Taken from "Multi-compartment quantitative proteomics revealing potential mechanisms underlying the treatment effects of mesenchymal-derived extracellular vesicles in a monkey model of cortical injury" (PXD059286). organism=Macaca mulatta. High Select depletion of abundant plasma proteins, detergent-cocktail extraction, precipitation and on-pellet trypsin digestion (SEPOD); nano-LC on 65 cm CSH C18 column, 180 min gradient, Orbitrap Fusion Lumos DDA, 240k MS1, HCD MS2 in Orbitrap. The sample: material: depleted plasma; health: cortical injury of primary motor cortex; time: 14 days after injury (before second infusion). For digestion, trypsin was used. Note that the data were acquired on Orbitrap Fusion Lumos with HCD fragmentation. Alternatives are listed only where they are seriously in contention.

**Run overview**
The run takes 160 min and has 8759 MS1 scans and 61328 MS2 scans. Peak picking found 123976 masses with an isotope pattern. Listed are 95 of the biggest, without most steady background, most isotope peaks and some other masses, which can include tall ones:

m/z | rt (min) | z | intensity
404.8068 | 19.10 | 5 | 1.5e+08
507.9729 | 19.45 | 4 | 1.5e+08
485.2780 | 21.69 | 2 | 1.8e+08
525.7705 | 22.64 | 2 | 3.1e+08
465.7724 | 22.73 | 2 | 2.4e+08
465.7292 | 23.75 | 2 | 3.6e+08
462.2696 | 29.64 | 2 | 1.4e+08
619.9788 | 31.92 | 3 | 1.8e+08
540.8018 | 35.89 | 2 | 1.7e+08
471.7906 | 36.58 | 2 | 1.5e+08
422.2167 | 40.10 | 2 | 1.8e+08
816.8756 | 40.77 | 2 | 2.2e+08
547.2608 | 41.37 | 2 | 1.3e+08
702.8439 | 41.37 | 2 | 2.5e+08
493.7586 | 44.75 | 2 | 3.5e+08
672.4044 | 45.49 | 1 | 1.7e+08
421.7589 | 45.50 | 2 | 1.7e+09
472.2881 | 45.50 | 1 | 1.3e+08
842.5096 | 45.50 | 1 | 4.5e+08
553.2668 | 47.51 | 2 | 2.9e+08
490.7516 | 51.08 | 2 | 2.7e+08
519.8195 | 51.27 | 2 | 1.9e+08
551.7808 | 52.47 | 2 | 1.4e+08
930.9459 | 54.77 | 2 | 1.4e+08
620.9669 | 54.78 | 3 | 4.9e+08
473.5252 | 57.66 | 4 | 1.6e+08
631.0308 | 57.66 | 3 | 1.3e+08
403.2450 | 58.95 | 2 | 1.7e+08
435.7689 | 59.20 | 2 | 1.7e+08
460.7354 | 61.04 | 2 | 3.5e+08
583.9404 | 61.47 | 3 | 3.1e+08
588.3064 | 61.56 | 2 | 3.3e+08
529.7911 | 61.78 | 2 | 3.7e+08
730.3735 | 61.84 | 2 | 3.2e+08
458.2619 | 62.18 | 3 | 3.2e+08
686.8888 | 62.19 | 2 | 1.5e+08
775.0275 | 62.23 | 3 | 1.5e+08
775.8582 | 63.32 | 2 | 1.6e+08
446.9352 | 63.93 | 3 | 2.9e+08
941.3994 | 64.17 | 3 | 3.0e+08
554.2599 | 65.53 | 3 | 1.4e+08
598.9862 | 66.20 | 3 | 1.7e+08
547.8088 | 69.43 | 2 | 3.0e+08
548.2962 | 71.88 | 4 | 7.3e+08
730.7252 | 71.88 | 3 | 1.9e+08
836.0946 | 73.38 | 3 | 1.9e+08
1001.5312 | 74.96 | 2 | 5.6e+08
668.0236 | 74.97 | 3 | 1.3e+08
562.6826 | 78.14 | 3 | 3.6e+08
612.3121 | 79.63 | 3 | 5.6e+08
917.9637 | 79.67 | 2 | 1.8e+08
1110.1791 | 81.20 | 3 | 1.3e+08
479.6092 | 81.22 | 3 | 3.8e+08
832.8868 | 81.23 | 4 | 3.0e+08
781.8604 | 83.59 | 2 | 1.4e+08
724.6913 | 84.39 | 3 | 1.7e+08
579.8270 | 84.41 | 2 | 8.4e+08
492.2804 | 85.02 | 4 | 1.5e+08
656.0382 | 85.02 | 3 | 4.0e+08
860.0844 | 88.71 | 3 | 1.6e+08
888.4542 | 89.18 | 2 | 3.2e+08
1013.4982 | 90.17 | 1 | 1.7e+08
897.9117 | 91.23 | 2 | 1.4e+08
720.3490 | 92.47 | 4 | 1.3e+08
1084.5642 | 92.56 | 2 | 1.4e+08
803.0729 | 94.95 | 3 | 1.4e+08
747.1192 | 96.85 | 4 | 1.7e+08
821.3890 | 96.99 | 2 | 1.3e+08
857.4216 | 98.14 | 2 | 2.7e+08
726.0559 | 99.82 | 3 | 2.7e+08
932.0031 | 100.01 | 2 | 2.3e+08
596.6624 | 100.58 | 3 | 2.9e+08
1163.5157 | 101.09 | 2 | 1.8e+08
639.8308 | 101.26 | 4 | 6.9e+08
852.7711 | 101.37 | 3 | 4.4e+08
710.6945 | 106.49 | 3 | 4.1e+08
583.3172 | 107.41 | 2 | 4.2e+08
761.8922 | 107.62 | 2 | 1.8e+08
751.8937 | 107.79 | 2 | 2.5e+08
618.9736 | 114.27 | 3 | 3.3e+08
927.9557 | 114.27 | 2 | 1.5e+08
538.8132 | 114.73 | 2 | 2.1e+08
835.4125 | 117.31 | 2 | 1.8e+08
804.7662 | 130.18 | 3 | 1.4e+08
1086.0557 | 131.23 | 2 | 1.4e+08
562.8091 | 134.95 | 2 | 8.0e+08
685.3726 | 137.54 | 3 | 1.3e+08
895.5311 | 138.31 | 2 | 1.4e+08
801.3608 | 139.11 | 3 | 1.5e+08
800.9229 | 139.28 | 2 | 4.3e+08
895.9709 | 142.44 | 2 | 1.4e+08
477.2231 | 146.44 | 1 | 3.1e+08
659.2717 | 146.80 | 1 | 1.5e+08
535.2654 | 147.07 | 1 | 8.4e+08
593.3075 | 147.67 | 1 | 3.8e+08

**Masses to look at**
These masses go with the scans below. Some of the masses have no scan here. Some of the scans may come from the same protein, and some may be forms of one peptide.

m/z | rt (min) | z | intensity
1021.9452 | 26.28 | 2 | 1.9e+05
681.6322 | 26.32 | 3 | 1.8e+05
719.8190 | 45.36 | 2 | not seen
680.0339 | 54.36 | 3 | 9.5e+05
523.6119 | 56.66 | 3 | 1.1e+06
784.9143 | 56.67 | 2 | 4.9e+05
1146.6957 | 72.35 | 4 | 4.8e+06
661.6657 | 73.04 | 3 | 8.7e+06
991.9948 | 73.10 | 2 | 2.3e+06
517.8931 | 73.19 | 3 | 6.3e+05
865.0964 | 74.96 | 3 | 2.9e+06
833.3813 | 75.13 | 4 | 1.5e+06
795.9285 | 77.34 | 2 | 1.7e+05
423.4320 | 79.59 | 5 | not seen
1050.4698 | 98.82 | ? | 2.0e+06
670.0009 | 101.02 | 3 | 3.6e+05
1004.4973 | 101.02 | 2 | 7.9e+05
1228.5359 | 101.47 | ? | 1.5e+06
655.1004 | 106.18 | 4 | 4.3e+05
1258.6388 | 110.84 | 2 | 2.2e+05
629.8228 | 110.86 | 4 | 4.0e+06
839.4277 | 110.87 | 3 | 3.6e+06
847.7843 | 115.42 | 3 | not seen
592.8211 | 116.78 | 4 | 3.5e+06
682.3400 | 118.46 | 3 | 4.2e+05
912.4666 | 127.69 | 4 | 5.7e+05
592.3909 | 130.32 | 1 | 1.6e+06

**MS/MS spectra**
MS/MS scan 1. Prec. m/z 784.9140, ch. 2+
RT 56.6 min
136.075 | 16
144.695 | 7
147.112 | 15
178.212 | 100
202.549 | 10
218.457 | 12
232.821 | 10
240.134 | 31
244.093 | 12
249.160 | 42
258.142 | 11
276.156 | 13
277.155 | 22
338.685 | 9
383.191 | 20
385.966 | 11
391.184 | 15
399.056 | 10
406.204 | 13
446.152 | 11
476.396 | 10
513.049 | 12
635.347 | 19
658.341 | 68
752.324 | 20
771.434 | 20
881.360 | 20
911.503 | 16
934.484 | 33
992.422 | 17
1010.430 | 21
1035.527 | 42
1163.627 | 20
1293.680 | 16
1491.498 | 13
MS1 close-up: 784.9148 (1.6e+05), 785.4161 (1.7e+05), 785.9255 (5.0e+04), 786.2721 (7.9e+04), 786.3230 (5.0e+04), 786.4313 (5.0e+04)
Peak labels: y1 147.112 | y2 276.156 | y3 391.184 | y6 658.341 | y7 771.434 | y8 934.484 | y9 1035.527 | y10 1163.627 | b2 277.155 | b3 406.204 | b5 635.347 | b7 911.503 | b11 1293.680 | y2-H2O 258.142 | a2 249.160 | internal PAVD 383.191 | imm Y 136.075
ID: LYEKTYLPAVDEK 0.99
Source protein: Apolipoprotein C-II (APOC2, A0A5F8ALU5)

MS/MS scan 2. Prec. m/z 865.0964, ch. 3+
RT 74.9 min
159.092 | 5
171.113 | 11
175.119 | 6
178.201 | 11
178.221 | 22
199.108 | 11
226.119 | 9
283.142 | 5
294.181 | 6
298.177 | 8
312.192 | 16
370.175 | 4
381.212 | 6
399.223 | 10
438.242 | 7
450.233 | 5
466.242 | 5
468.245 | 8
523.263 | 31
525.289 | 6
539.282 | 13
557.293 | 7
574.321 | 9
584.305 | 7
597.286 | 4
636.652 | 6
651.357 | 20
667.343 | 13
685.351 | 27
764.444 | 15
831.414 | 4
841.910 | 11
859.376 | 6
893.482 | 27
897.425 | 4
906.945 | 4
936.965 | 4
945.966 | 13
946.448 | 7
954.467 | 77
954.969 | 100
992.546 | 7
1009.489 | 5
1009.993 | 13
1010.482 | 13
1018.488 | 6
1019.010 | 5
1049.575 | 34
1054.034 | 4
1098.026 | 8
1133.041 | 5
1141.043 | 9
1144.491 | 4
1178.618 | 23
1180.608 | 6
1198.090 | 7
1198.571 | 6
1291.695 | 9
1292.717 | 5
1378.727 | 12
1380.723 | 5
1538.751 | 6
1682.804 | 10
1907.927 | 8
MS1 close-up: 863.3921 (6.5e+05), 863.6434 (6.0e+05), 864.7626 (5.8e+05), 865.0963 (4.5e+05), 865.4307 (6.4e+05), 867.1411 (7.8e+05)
Peak labels: none
ID: no reliable match

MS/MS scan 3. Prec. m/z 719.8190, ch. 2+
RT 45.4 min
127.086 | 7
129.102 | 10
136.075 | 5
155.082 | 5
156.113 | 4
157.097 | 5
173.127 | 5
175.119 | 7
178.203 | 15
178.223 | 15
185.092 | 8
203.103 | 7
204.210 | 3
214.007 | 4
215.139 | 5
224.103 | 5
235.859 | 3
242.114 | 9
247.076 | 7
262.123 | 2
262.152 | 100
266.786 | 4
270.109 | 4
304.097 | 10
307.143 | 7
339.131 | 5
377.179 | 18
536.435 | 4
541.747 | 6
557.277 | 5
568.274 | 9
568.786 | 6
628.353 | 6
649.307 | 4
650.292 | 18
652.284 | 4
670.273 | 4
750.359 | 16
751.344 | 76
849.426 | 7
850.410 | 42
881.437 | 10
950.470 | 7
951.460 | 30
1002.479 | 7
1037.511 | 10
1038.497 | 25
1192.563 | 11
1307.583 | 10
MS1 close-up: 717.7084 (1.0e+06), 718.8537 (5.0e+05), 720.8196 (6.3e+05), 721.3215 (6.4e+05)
Peak labels: y1 175.119 | y6 751.344 | y7 850.410 | y10 1192.563 | b2 247.076
ID: [Acetyl]-M[Oxidation]GENVVVSNM[Oxidation]ER 0.90
Source protein: tRNA wybutosine-synthesizing protein 2 homolog (TRMT12, H9FWF7)

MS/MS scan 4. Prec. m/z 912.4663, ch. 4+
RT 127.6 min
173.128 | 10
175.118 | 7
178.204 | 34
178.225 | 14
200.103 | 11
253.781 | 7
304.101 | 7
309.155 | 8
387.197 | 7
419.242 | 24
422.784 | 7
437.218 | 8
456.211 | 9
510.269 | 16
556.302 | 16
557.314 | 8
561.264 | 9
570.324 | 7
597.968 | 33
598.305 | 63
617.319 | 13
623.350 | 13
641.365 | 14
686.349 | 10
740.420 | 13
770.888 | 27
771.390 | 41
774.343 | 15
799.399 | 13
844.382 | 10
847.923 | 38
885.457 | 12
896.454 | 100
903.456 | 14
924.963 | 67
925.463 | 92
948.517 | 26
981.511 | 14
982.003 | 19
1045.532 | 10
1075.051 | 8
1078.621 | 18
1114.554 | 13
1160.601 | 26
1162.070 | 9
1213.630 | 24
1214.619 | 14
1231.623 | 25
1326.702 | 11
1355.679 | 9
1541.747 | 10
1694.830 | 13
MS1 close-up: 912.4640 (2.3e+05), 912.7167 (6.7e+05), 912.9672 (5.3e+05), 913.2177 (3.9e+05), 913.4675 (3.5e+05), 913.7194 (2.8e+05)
Peak labels: none
ID: no peptide assigned

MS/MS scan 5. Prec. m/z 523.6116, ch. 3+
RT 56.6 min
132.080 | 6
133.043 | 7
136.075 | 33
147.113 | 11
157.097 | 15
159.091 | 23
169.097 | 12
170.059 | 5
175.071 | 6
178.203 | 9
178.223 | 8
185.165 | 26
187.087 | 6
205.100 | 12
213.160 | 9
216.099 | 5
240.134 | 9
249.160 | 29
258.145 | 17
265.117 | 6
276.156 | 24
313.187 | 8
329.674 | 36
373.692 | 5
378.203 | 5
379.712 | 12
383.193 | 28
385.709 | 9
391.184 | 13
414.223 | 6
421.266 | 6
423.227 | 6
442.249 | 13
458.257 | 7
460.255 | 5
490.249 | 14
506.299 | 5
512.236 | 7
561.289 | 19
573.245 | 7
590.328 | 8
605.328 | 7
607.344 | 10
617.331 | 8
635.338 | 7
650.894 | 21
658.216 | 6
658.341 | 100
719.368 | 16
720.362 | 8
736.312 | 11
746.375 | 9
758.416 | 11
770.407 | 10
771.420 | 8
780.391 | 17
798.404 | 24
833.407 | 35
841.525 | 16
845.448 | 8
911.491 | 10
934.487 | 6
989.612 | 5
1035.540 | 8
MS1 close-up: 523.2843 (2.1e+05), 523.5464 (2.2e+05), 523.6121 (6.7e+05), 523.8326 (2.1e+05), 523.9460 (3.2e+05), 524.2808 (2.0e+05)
The same neutral mass as scan 1, at another charge and at about the same time. The peaks in common include scan 1's b7, y1, y2, y3, y6, y7, y8 and y9.
Peak labels: y1 147.113 | y2 276.156 | y3 391.184 | y4 490.249 | y5 561.289 | y6 658.341 | y6++ 329.674 | y7 771.420 | y8 934.487 | y9 1035.540 | b5 635.338 | b6 798.404 | b7 911.491 | y2-H2O 258.145 | y3-H2O++ 187.087 | y12-H2O++ 719.368 | b5-H2O 617.331 | b6-H2O 780.391 | a2 249.160 | a3 378.203 | a5 607.344 | a6 770.407 | internal PA 169.097 | internal TY 265.117 | internal PAVD 383.193 | internal KTYL 506.299 | internal PAVDE 512.236 | imm Y 136.075
ID: LYEKTYLPAVDEK 0.99
Source protein: Apolipoprotein C-II (APOC2, A0A5F8ALU5)

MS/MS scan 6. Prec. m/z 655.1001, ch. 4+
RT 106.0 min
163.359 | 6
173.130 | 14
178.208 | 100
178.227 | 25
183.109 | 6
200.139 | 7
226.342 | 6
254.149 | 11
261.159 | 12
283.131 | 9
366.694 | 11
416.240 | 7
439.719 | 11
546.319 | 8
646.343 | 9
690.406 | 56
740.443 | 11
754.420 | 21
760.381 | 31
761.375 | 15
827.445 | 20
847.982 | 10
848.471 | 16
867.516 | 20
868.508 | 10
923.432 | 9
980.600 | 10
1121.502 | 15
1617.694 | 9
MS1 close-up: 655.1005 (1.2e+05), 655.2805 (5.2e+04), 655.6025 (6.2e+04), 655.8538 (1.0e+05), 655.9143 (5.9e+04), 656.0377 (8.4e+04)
Peak labels: none
ID: no confident match

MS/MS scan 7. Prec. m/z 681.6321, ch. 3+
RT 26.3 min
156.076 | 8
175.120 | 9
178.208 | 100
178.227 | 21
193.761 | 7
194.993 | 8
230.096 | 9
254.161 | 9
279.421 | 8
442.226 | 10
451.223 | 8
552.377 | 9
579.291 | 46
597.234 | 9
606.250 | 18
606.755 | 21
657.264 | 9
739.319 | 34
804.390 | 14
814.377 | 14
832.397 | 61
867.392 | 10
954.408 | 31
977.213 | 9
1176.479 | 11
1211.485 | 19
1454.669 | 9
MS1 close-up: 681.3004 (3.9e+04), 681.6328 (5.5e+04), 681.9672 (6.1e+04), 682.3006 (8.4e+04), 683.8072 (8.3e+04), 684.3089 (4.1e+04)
Peak labels: y1 175.120 | y5 579.291 | y6 739.319 | y7 867.392 | y8 954.408 | y10 1211.485 | y10++ 606.250 | b2 254.161 | b7 832.397 | y10-H2O++ 597.234 | b7-H2O 814.377 | y10++ 13C 606.755
ID: RPYQEGTPC[Carbamidomethyl]SQC[Carbamidomethyl]PSGYR 0.90
Source protein: Peptidase inhibitor 16 (PI16, F6RSK7)

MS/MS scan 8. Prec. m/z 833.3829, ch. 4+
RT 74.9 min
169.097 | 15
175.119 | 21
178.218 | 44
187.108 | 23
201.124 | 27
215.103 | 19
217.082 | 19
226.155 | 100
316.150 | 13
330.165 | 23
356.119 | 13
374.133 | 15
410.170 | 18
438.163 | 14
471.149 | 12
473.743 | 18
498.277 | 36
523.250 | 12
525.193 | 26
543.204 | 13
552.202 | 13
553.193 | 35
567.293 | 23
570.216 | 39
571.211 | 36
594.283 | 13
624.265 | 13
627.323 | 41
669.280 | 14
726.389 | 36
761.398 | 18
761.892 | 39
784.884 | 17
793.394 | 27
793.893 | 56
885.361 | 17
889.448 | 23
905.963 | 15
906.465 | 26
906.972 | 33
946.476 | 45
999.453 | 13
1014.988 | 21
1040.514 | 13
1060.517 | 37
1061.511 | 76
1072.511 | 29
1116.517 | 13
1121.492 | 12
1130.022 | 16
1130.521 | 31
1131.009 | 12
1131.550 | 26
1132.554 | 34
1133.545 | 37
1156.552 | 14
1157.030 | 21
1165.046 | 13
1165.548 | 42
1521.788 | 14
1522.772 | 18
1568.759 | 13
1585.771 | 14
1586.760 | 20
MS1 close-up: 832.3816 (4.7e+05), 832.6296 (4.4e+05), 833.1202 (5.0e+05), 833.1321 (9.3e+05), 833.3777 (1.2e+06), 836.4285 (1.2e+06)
Peak labels: y9 1061.511 | b2 201.124
ID: LSNSSEGEAPSEHEPRSVVDC[Carbamidomethyl]NVERSAEEK selected as M+2 0.15; or ISNSSEGEAPSEHEPRSVVDC[Carbamidomethyl]NVERSAEEK selected as M+2 0.15; or anything else 0.70
Source protein: Microcephalin (MCPH1, J7JV15), if the peptide is right

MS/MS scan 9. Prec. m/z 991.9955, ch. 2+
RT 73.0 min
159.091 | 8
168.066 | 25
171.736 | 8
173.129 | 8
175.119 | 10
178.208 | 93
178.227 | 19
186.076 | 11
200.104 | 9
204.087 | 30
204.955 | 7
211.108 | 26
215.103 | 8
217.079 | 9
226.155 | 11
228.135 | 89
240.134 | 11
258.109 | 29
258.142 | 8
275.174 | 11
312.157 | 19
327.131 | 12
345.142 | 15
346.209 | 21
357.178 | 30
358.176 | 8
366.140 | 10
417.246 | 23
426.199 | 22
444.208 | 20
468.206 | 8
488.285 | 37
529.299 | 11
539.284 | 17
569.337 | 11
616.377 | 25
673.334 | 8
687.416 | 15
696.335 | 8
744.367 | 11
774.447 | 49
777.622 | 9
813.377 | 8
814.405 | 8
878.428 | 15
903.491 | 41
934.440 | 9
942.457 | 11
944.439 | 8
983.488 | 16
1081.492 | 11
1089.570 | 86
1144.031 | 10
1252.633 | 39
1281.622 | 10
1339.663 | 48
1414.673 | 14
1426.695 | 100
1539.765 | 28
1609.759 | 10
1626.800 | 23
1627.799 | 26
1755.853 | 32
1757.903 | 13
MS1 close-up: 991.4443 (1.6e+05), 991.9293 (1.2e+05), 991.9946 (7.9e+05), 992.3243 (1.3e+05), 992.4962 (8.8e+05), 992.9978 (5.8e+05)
Peak labels: y2 275.174 | y3 346.209 | y4 417.246 | y5 488.285 | y6 616.377 | y7 687.416 | y8 774.447 | y9 903.491 | y10 1089.570 | y11 1252.633 | y12 1339.663 | y13 1426.695 | y14 1539.765 | y15 1626.800 | y16 1755.853 | y16++ 878.428 | y17++ 942.457 | b2 228.135 | b3 357.178 | b4 444.208 | y2-NH3 258.142 | b2-NH3 211.108 | b4-H2O 426.199 | b5-H2O 539.284 | parent-NH3++ 983.488 | internal AQ 200.104 | internal QE 258.109 | internal QES-H2O 327.131 | internal QES 345.142 | imm W 159.091 | y15 13C 1627.799
ID: VQESLSSYWESAKAAAQK 0.99
Source protein: Apolipoprotein C-II (APOC2, A0A5F8ALU5)

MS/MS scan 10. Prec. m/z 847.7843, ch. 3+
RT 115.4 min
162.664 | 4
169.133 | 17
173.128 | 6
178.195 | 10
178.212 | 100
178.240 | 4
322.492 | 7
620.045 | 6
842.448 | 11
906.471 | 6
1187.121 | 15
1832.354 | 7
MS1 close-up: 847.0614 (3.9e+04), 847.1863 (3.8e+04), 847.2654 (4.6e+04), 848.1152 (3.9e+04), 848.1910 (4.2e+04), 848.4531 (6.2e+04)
Peak labels: none
ID: no peptide assigned

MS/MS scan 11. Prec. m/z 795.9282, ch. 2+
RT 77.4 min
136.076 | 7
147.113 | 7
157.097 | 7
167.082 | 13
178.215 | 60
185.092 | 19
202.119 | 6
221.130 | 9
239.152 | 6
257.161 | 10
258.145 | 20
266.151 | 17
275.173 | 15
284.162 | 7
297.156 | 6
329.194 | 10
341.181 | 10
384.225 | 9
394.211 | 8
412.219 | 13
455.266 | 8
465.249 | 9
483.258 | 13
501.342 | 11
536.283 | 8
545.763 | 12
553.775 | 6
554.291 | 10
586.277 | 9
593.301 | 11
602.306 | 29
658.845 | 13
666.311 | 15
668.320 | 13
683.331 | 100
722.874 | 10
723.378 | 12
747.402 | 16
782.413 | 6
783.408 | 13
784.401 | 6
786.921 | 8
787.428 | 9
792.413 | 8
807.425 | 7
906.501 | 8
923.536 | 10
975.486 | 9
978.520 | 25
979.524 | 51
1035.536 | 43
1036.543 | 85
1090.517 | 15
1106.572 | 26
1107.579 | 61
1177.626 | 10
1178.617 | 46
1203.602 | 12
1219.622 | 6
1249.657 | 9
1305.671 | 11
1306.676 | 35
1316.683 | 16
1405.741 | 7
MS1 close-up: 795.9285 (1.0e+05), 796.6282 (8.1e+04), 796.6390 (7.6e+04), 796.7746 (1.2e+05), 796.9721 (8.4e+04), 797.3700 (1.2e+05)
Peak labels: none
ID: unidentified

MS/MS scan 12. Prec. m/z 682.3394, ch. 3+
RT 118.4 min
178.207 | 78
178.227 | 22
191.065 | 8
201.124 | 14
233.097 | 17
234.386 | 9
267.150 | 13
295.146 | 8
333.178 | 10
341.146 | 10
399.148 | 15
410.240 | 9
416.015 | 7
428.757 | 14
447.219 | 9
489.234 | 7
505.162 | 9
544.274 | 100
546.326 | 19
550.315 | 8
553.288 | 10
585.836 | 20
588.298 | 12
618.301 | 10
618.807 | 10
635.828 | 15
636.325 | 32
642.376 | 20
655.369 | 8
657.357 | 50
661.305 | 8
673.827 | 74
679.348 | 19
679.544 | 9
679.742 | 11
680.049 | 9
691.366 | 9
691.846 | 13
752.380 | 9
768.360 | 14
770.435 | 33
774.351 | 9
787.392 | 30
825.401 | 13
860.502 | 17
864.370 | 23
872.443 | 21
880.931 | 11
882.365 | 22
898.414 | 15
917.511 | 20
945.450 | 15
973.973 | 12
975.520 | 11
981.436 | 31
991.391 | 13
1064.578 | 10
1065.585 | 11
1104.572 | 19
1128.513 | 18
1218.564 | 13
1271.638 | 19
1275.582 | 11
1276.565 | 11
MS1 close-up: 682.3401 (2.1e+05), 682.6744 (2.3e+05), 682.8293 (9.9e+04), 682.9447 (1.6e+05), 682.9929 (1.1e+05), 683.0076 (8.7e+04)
Peak labels: y3 333.178 | y4 447.219 | y5 544.274 | y6 657.357 | y7 770.435 | y8 917.511 | y9 1064.578 | b8 882.365 | b9 981.436 | b10 1128.513 | b11 1275.582 | internal PNE 341.146 | y9 13C 1065.585
ID: MDYKGDATVFFILPNEGK 0.90
Source protein: Serpin family A member 4 (SERPINA4, A0A5F7ZU91)

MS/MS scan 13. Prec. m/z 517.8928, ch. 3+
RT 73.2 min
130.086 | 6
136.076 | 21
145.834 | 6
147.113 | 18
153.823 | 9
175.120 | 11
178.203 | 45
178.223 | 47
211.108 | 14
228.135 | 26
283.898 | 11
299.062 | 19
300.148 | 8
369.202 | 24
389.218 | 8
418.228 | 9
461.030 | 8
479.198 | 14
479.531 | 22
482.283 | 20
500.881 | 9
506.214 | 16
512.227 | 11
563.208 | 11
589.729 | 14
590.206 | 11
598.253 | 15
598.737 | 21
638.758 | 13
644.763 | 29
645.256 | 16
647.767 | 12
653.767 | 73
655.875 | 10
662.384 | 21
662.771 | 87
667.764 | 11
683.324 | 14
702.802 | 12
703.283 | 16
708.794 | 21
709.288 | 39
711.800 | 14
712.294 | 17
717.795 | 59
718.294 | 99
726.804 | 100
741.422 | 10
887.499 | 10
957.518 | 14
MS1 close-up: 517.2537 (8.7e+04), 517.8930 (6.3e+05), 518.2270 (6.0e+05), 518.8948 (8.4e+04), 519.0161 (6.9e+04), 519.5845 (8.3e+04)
Peak labels: none
ID: no peptide assigned

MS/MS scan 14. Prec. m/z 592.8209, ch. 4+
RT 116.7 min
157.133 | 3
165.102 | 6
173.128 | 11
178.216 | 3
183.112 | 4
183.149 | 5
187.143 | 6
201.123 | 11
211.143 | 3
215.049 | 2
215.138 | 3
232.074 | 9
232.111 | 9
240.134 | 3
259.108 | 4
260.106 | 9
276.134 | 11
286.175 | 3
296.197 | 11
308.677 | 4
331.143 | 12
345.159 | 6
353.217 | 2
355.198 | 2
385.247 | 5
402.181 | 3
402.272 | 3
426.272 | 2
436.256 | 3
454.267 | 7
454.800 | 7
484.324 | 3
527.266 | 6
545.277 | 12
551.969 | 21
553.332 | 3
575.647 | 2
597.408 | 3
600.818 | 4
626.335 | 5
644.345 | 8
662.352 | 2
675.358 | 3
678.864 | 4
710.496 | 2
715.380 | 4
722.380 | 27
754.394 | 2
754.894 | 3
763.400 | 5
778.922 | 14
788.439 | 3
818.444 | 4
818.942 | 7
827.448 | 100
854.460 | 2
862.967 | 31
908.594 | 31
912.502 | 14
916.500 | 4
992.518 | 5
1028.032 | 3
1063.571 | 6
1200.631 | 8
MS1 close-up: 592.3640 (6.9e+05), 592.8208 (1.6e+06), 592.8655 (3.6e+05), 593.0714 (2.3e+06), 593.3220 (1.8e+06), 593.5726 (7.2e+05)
Peak labels: y5 675.358 | y6 788.439 | y7 916.500 | y8 1063.571 | y8+++ 355.198 | y9 1200.631 | y9++ 600.818 | y11++ 678.864 | y12++ 722.380 | y13++ 778.922 | y14++ 827.448 | y14+++ 551.969 | y15++ 862.967 | y15+++ 575.647 | y16++ 912.502 | y17++ 992.518 | y18++ 1028.032 | b2 201.123 | b4 385.247 | b5 545.277 | b6 644.345 | b7 715.380 | y14-H2O++ 818.444 | y14-NH3++ 818.942 | y15-NH3++ 854.460 | b2-H2O 183.112 | b3-H2O 296.197 | b5-H2O 527.266 | b6-H2O 626.335 | a2 173.128 | internal PL-CO 183.149 | internal TL-CO 187.143 | internal PL 211.143 | internal TL 215.138 | internal AC[Carbamidomethyl] 232.074 | internal C[Carbamidomethyl]V-CO 232.111 | internal C[Carbamidomethyl]V 260.106 | internal FQ 276.134 | internal TLA 286.175 | internal AC[Carbamidomethyl]V 331.143 | internal LAC[Carbamidomethyl] 345.159 | internal AC[Carbamidomethyl]VA 402.181 | internal PLSGV 454.267
ID: VTLAC[Carbamidomethyl]VAPLSGVHFQLWRGEK 0.75; or anything else 0.25

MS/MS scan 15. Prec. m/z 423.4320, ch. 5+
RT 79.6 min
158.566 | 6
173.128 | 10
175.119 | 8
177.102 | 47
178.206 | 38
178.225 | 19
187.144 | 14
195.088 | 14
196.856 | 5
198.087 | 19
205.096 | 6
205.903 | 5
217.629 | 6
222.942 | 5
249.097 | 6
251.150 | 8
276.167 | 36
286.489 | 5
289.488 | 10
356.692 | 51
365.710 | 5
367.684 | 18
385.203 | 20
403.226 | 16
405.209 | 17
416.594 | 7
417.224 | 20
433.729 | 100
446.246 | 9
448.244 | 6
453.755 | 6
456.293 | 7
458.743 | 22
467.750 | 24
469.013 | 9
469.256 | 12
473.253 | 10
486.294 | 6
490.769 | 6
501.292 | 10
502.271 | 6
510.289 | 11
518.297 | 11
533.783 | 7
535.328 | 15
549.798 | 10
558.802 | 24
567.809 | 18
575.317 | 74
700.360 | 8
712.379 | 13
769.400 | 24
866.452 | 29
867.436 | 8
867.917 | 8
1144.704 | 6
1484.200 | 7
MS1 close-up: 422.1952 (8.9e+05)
Peak labels: y1 175.119 | y2 276.167 | y3 405.209 | y4 518.297 | y5 575.317 | y6 712.379 | y6++ 356.692 | y7 769.400 | y7++ 385.203 | y8 866.452 | y8++ 433.729 | y8+++ 289.488 | y10++ 533.783 | y13+++ 473.253 | b2 205.096 | b7++ 417.224 | b8++ 467.750 | b10++ 567.809 | b8-H2O++ 458.743 | b10-H2O++ 558.802 | a2 177.102 | internal GH 195.088 | internal HL 251.150 | internal HLLH 501.292
ID: GFQHLLHTISLPGHGLETR 0.99
Source protein: Serpin family A member 4 (SERPINA4, A0A5F7ZU91)

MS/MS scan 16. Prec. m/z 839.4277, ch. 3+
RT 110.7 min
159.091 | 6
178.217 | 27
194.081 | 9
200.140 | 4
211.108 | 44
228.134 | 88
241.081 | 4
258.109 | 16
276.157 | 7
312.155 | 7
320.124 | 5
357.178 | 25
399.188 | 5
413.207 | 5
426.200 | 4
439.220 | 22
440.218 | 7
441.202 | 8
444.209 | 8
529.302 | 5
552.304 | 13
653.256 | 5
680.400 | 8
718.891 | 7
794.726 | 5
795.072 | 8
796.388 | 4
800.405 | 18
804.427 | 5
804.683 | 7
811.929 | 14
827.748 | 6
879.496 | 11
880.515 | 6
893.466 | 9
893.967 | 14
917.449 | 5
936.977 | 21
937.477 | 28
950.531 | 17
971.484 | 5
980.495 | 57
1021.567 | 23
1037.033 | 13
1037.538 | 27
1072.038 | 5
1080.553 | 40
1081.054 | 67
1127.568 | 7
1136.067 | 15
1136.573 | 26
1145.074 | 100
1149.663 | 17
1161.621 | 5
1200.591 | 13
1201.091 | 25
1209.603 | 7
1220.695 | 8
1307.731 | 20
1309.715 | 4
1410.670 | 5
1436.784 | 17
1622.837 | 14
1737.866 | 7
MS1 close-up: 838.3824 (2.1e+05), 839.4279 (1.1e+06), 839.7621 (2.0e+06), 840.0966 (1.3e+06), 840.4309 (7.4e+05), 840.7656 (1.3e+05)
Relative to scan 9, this peptide measures about 533.28 Da heavier. Shared peaks include that scan's b2, b3 and b4. Shifted by that mass: that scan's y3 to 879.496 (y7 here), y4 to 950.531 (y8 here), y5 to 1021.567 (y9 here), y6 to 1149.663 (y10 here), y7 to 1220.695 (y11 here).
Peak labels: y2 276.157 | y3 439.220 | y4 552.304 | y5 680.400 | y7 879.496 | y8 950.531 | y9 1021.567 | y10 1149.663 | y11 1220.695 | y12 1307.731 | y13 1436.784 | y13++ 718.891 | y14++ 811.929 | y15++ 893.466 | y16++ 936.977 | y17++ 980.495 | y18++ 1037.033 | y19++ 1080.553 | y20++ 1145.074 | b2 228.134 | b3 357.178 | b4 444.209 | y17-H2O++ 971.484 | y19-NH3++ 1072.038 | y20-H2O++ 1136.067 | y21-NH3++ 1200.591 | b2-NH3 211.108 | b4-H2O 426.200 | a2 200.140 | internal QE 258.109 | imm W 159.091 | y15++ 13C 893.967 | y16++ 13C 937.477 | y18++ 13C 1037.538 | y19++ 13C 1081.054 | y20-H2O++ 13C 1136.573 | y21-NH3++ 13C 1201.091
ID: VQESLSSYWESAKAAAQKLYEK 0.99
Source protein: Apolipoprotein C-II (APOC2, A0A5F8ALU5)

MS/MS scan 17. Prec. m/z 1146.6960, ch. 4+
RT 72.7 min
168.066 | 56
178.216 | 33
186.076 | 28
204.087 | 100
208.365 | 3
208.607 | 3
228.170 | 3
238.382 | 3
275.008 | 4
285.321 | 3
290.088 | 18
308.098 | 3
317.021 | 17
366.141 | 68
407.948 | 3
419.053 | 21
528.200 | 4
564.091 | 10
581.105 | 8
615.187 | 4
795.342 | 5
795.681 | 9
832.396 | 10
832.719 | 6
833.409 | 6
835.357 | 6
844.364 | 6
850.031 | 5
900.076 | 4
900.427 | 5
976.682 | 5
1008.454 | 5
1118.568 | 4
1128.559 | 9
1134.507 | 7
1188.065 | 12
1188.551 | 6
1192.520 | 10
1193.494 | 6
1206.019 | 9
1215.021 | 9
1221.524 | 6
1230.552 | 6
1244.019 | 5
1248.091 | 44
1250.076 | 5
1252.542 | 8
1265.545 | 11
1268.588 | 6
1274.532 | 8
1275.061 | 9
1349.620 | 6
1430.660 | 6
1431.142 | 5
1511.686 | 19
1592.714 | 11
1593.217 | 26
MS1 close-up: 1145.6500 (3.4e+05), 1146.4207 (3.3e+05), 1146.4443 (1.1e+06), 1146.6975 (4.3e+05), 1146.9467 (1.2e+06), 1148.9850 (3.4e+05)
Peak labels: none
ID: unidentified

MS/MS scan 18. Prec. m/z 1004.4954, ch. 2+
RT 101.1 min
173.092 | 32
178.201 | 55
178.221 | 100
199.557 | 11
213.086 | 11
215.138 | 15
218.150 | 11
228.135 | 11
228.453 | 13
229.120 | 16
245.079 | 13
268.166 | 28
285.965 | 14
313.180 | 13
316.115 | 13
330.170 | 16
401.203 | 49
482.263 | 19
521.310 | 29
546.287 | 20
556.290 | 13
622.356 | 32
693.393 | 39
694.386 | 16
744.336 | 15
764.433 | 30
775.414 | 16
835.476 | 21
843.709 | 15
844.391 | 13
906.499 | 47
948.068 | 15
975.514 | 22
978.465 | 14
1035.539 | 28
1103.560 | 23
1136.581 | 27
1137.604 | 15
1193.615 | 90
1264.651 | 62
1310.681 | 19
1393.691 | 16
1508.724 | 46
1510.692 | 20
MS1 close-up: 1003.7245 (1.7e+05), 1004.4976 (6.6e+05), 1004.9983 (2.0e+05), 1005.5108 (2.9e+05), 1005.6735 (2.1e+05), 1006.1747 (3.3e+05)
Peak labels: y5 521.310 | y6 622.356 | y7 693.393 | y8 764.433 | y9 835.476 | y10 906.499 | y11 1035.539 | y12 1136.581 | y13 1193.615 | y14 1264.651 | y15 1393.691 | y16 1508.724 | b2 173.092 | b4 401.203 | b7 744.336 | b3-H2O 268.166 | b5-H2O 482.263 | internal TL 215.138 | internal LD 229.120 | internal DE 245.079 | internal DEA 316.115
ID: ATLDVDEAGTEAAAATGFAVK 0.99
Source protein: Serpin family A member 4 (SERPINA4, A0A5F7ZU91)

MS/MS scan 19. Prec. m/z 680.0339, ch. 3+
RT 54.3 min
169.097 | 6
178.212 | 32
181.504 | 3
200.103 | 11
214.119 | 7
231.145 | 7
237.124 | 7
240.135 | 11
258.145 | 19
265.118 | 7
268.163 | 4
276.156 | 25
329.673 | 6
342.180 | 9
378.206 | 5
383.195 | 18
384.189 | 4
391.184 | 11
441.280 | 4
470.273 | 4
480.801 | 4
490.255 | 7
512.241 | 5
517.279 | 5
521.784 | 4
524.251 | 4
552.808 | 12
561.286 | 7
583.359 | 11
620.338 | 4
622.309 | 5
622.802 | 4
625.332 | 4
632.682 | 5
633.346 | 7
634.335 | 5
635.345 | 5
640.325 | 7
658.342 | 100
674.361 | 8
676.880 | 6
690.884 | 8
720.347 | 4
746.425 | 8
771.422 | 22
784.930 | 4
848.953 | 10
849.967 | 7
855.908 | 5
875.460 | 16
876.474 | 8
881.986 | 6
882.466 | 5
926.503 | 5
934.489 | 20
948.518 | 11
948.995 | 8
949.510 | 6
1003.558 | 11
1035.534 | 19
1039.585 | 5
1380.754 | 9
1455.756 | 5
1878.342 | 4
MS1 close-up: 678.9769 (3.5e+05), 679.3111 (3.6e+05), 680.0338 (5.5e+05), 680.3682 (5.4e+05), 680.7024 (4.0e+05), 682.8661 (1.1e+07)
Relative to scan 1, this peptide measures about 469.27 Da heavier. The peaks in common include scan 1's y2, y3, y6, y7, y8 and y9. Shifted by that mass: scan 1's b2 to 746.425 (b7 here), b3 to 875.460 (b8 here), b7 to 1380.754 (b12 here).
Peak labels: y2 276.156 | y3 391.184 | y4 490.255 | y5 561.286 | y6 658.342 | y6++ 329.673 | y7 771.422 | y8 934.489 | y9 1035.534 | y12 1455.756 | y14++ 848.953 | y16++ 948.518 | b3 214.119 | b4 342.180 | b5 470.273 | b6 583.359 | b7 746.425 | b8 875.460 | b9 1003.558 | b10++ 552.808 | b11++ 634.335 | b12 1380.754 | b12++ 690.884 | b16++ 881.986 | y2-H2O 258.145 | y6-H2O 640.325 | b11-H2O++ 625.332 | parent-NH3+++ 674.361 | internal PA 169.097 | internal AQ 200.103 | internal TY-CO 237.124 | internal TY 265.118 | internal TYL 378.206 | internal PAVD 383.195 | internal AQKL 441.280
ID: AAAQKLYEKTYLPAVDEK 0.99
Source protein: Apolipoprotein C-II (APOC2, A0A5F8ALU5)

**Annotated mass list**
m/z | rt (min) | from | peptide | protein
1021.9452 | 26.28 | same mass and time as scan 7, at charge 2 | RPYQEGTPC[Carbamidomethyl]SQC[Carbamidomethyl]PSGYR | PI16
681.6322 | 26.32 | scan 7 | RPYQEGTPC[Carbamidomethyl]SQC[Carbamidomethyl]PSGYR | PI16
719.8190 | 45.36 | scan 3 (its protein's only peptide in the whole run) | [Acetyl]-M[Oxidation]GENVVVSNM[Oxidation]ER | TRMT12 (rests on one peptide)
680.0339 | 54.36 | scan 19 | AAAQKLYEKTYLPAVDEK | APOC2
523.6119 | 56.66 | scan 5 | LYEKTYLPAVDEK | APOC2
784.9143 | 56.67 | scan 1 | LYEKTYLPAVDEK | APOC2
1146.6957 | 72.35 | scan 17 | unknown | -
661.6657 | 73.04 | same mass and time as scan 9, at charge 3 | VQESLSSYWESAKAAAQK | APOC2
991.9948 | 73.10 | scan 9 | VQESLSSYWESAKAAAQK | APOC2
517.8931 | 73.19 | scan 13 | unknown | -
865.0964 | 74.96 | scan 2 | unknown | -
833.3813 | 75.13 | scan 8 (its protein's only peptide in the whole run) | LSNSSEGEAPSEHEPRSVVDC[Carbamidomethyl]NVERSAEEK selected as M+2 (only a guess) | MCPH1, if the peptide is right (rests on one peptide)
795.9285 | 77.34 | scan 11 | unknown | -
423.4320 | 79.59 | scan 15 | GFQHLLHTISLPGHGLETR | SERPINA4
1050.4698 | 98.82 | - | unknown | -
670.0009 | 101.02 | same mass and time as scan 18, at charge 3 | ATLDVDEAGTEAAAATGFAVK | SERPINA4
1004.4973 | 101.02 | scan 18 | ATLDVDEAGTEAAAATGFAVK | SERPINA4
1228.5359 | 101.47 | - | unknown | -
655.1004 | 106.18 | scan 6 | unknown | -
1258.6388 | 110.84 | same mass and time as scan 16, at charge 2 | VQESLSSYWESAKAAAQKLYEK | APOC2
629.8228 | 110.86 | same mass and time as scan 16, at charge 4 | VQESLSSYWESAKAAAQKLYEK | APOC2
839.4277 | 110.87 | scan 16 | VQESLSSYWESAKAAAQKLYEK | APOC2
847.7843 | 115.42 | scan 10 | unknown | -
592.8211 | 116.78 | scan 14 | VTLAC[Carbamidomethyl]VAPLSGVHFQLWRGEK (uncertain) | -
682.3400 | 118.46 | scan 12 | MDYKGDATVFFILPNEGK | SERPINA4
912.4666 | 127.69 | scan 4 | unknown | -
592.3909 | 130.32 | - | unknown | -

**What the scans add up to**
- Scans 1, 5, 9, 16 and 19: 4 peptides of Apolipoprotein C-II (APOC2, A0A5F8ALU5). These scans cover residues 123-153 of its 184 residues.
- Scans 12, 15 and 18: 3 peptides of Serpin family A member 4 (SERPINA4, A0A5F7ZU91). These scans cover residues 120-138, 268-285 and 366-386 of its 427 residues.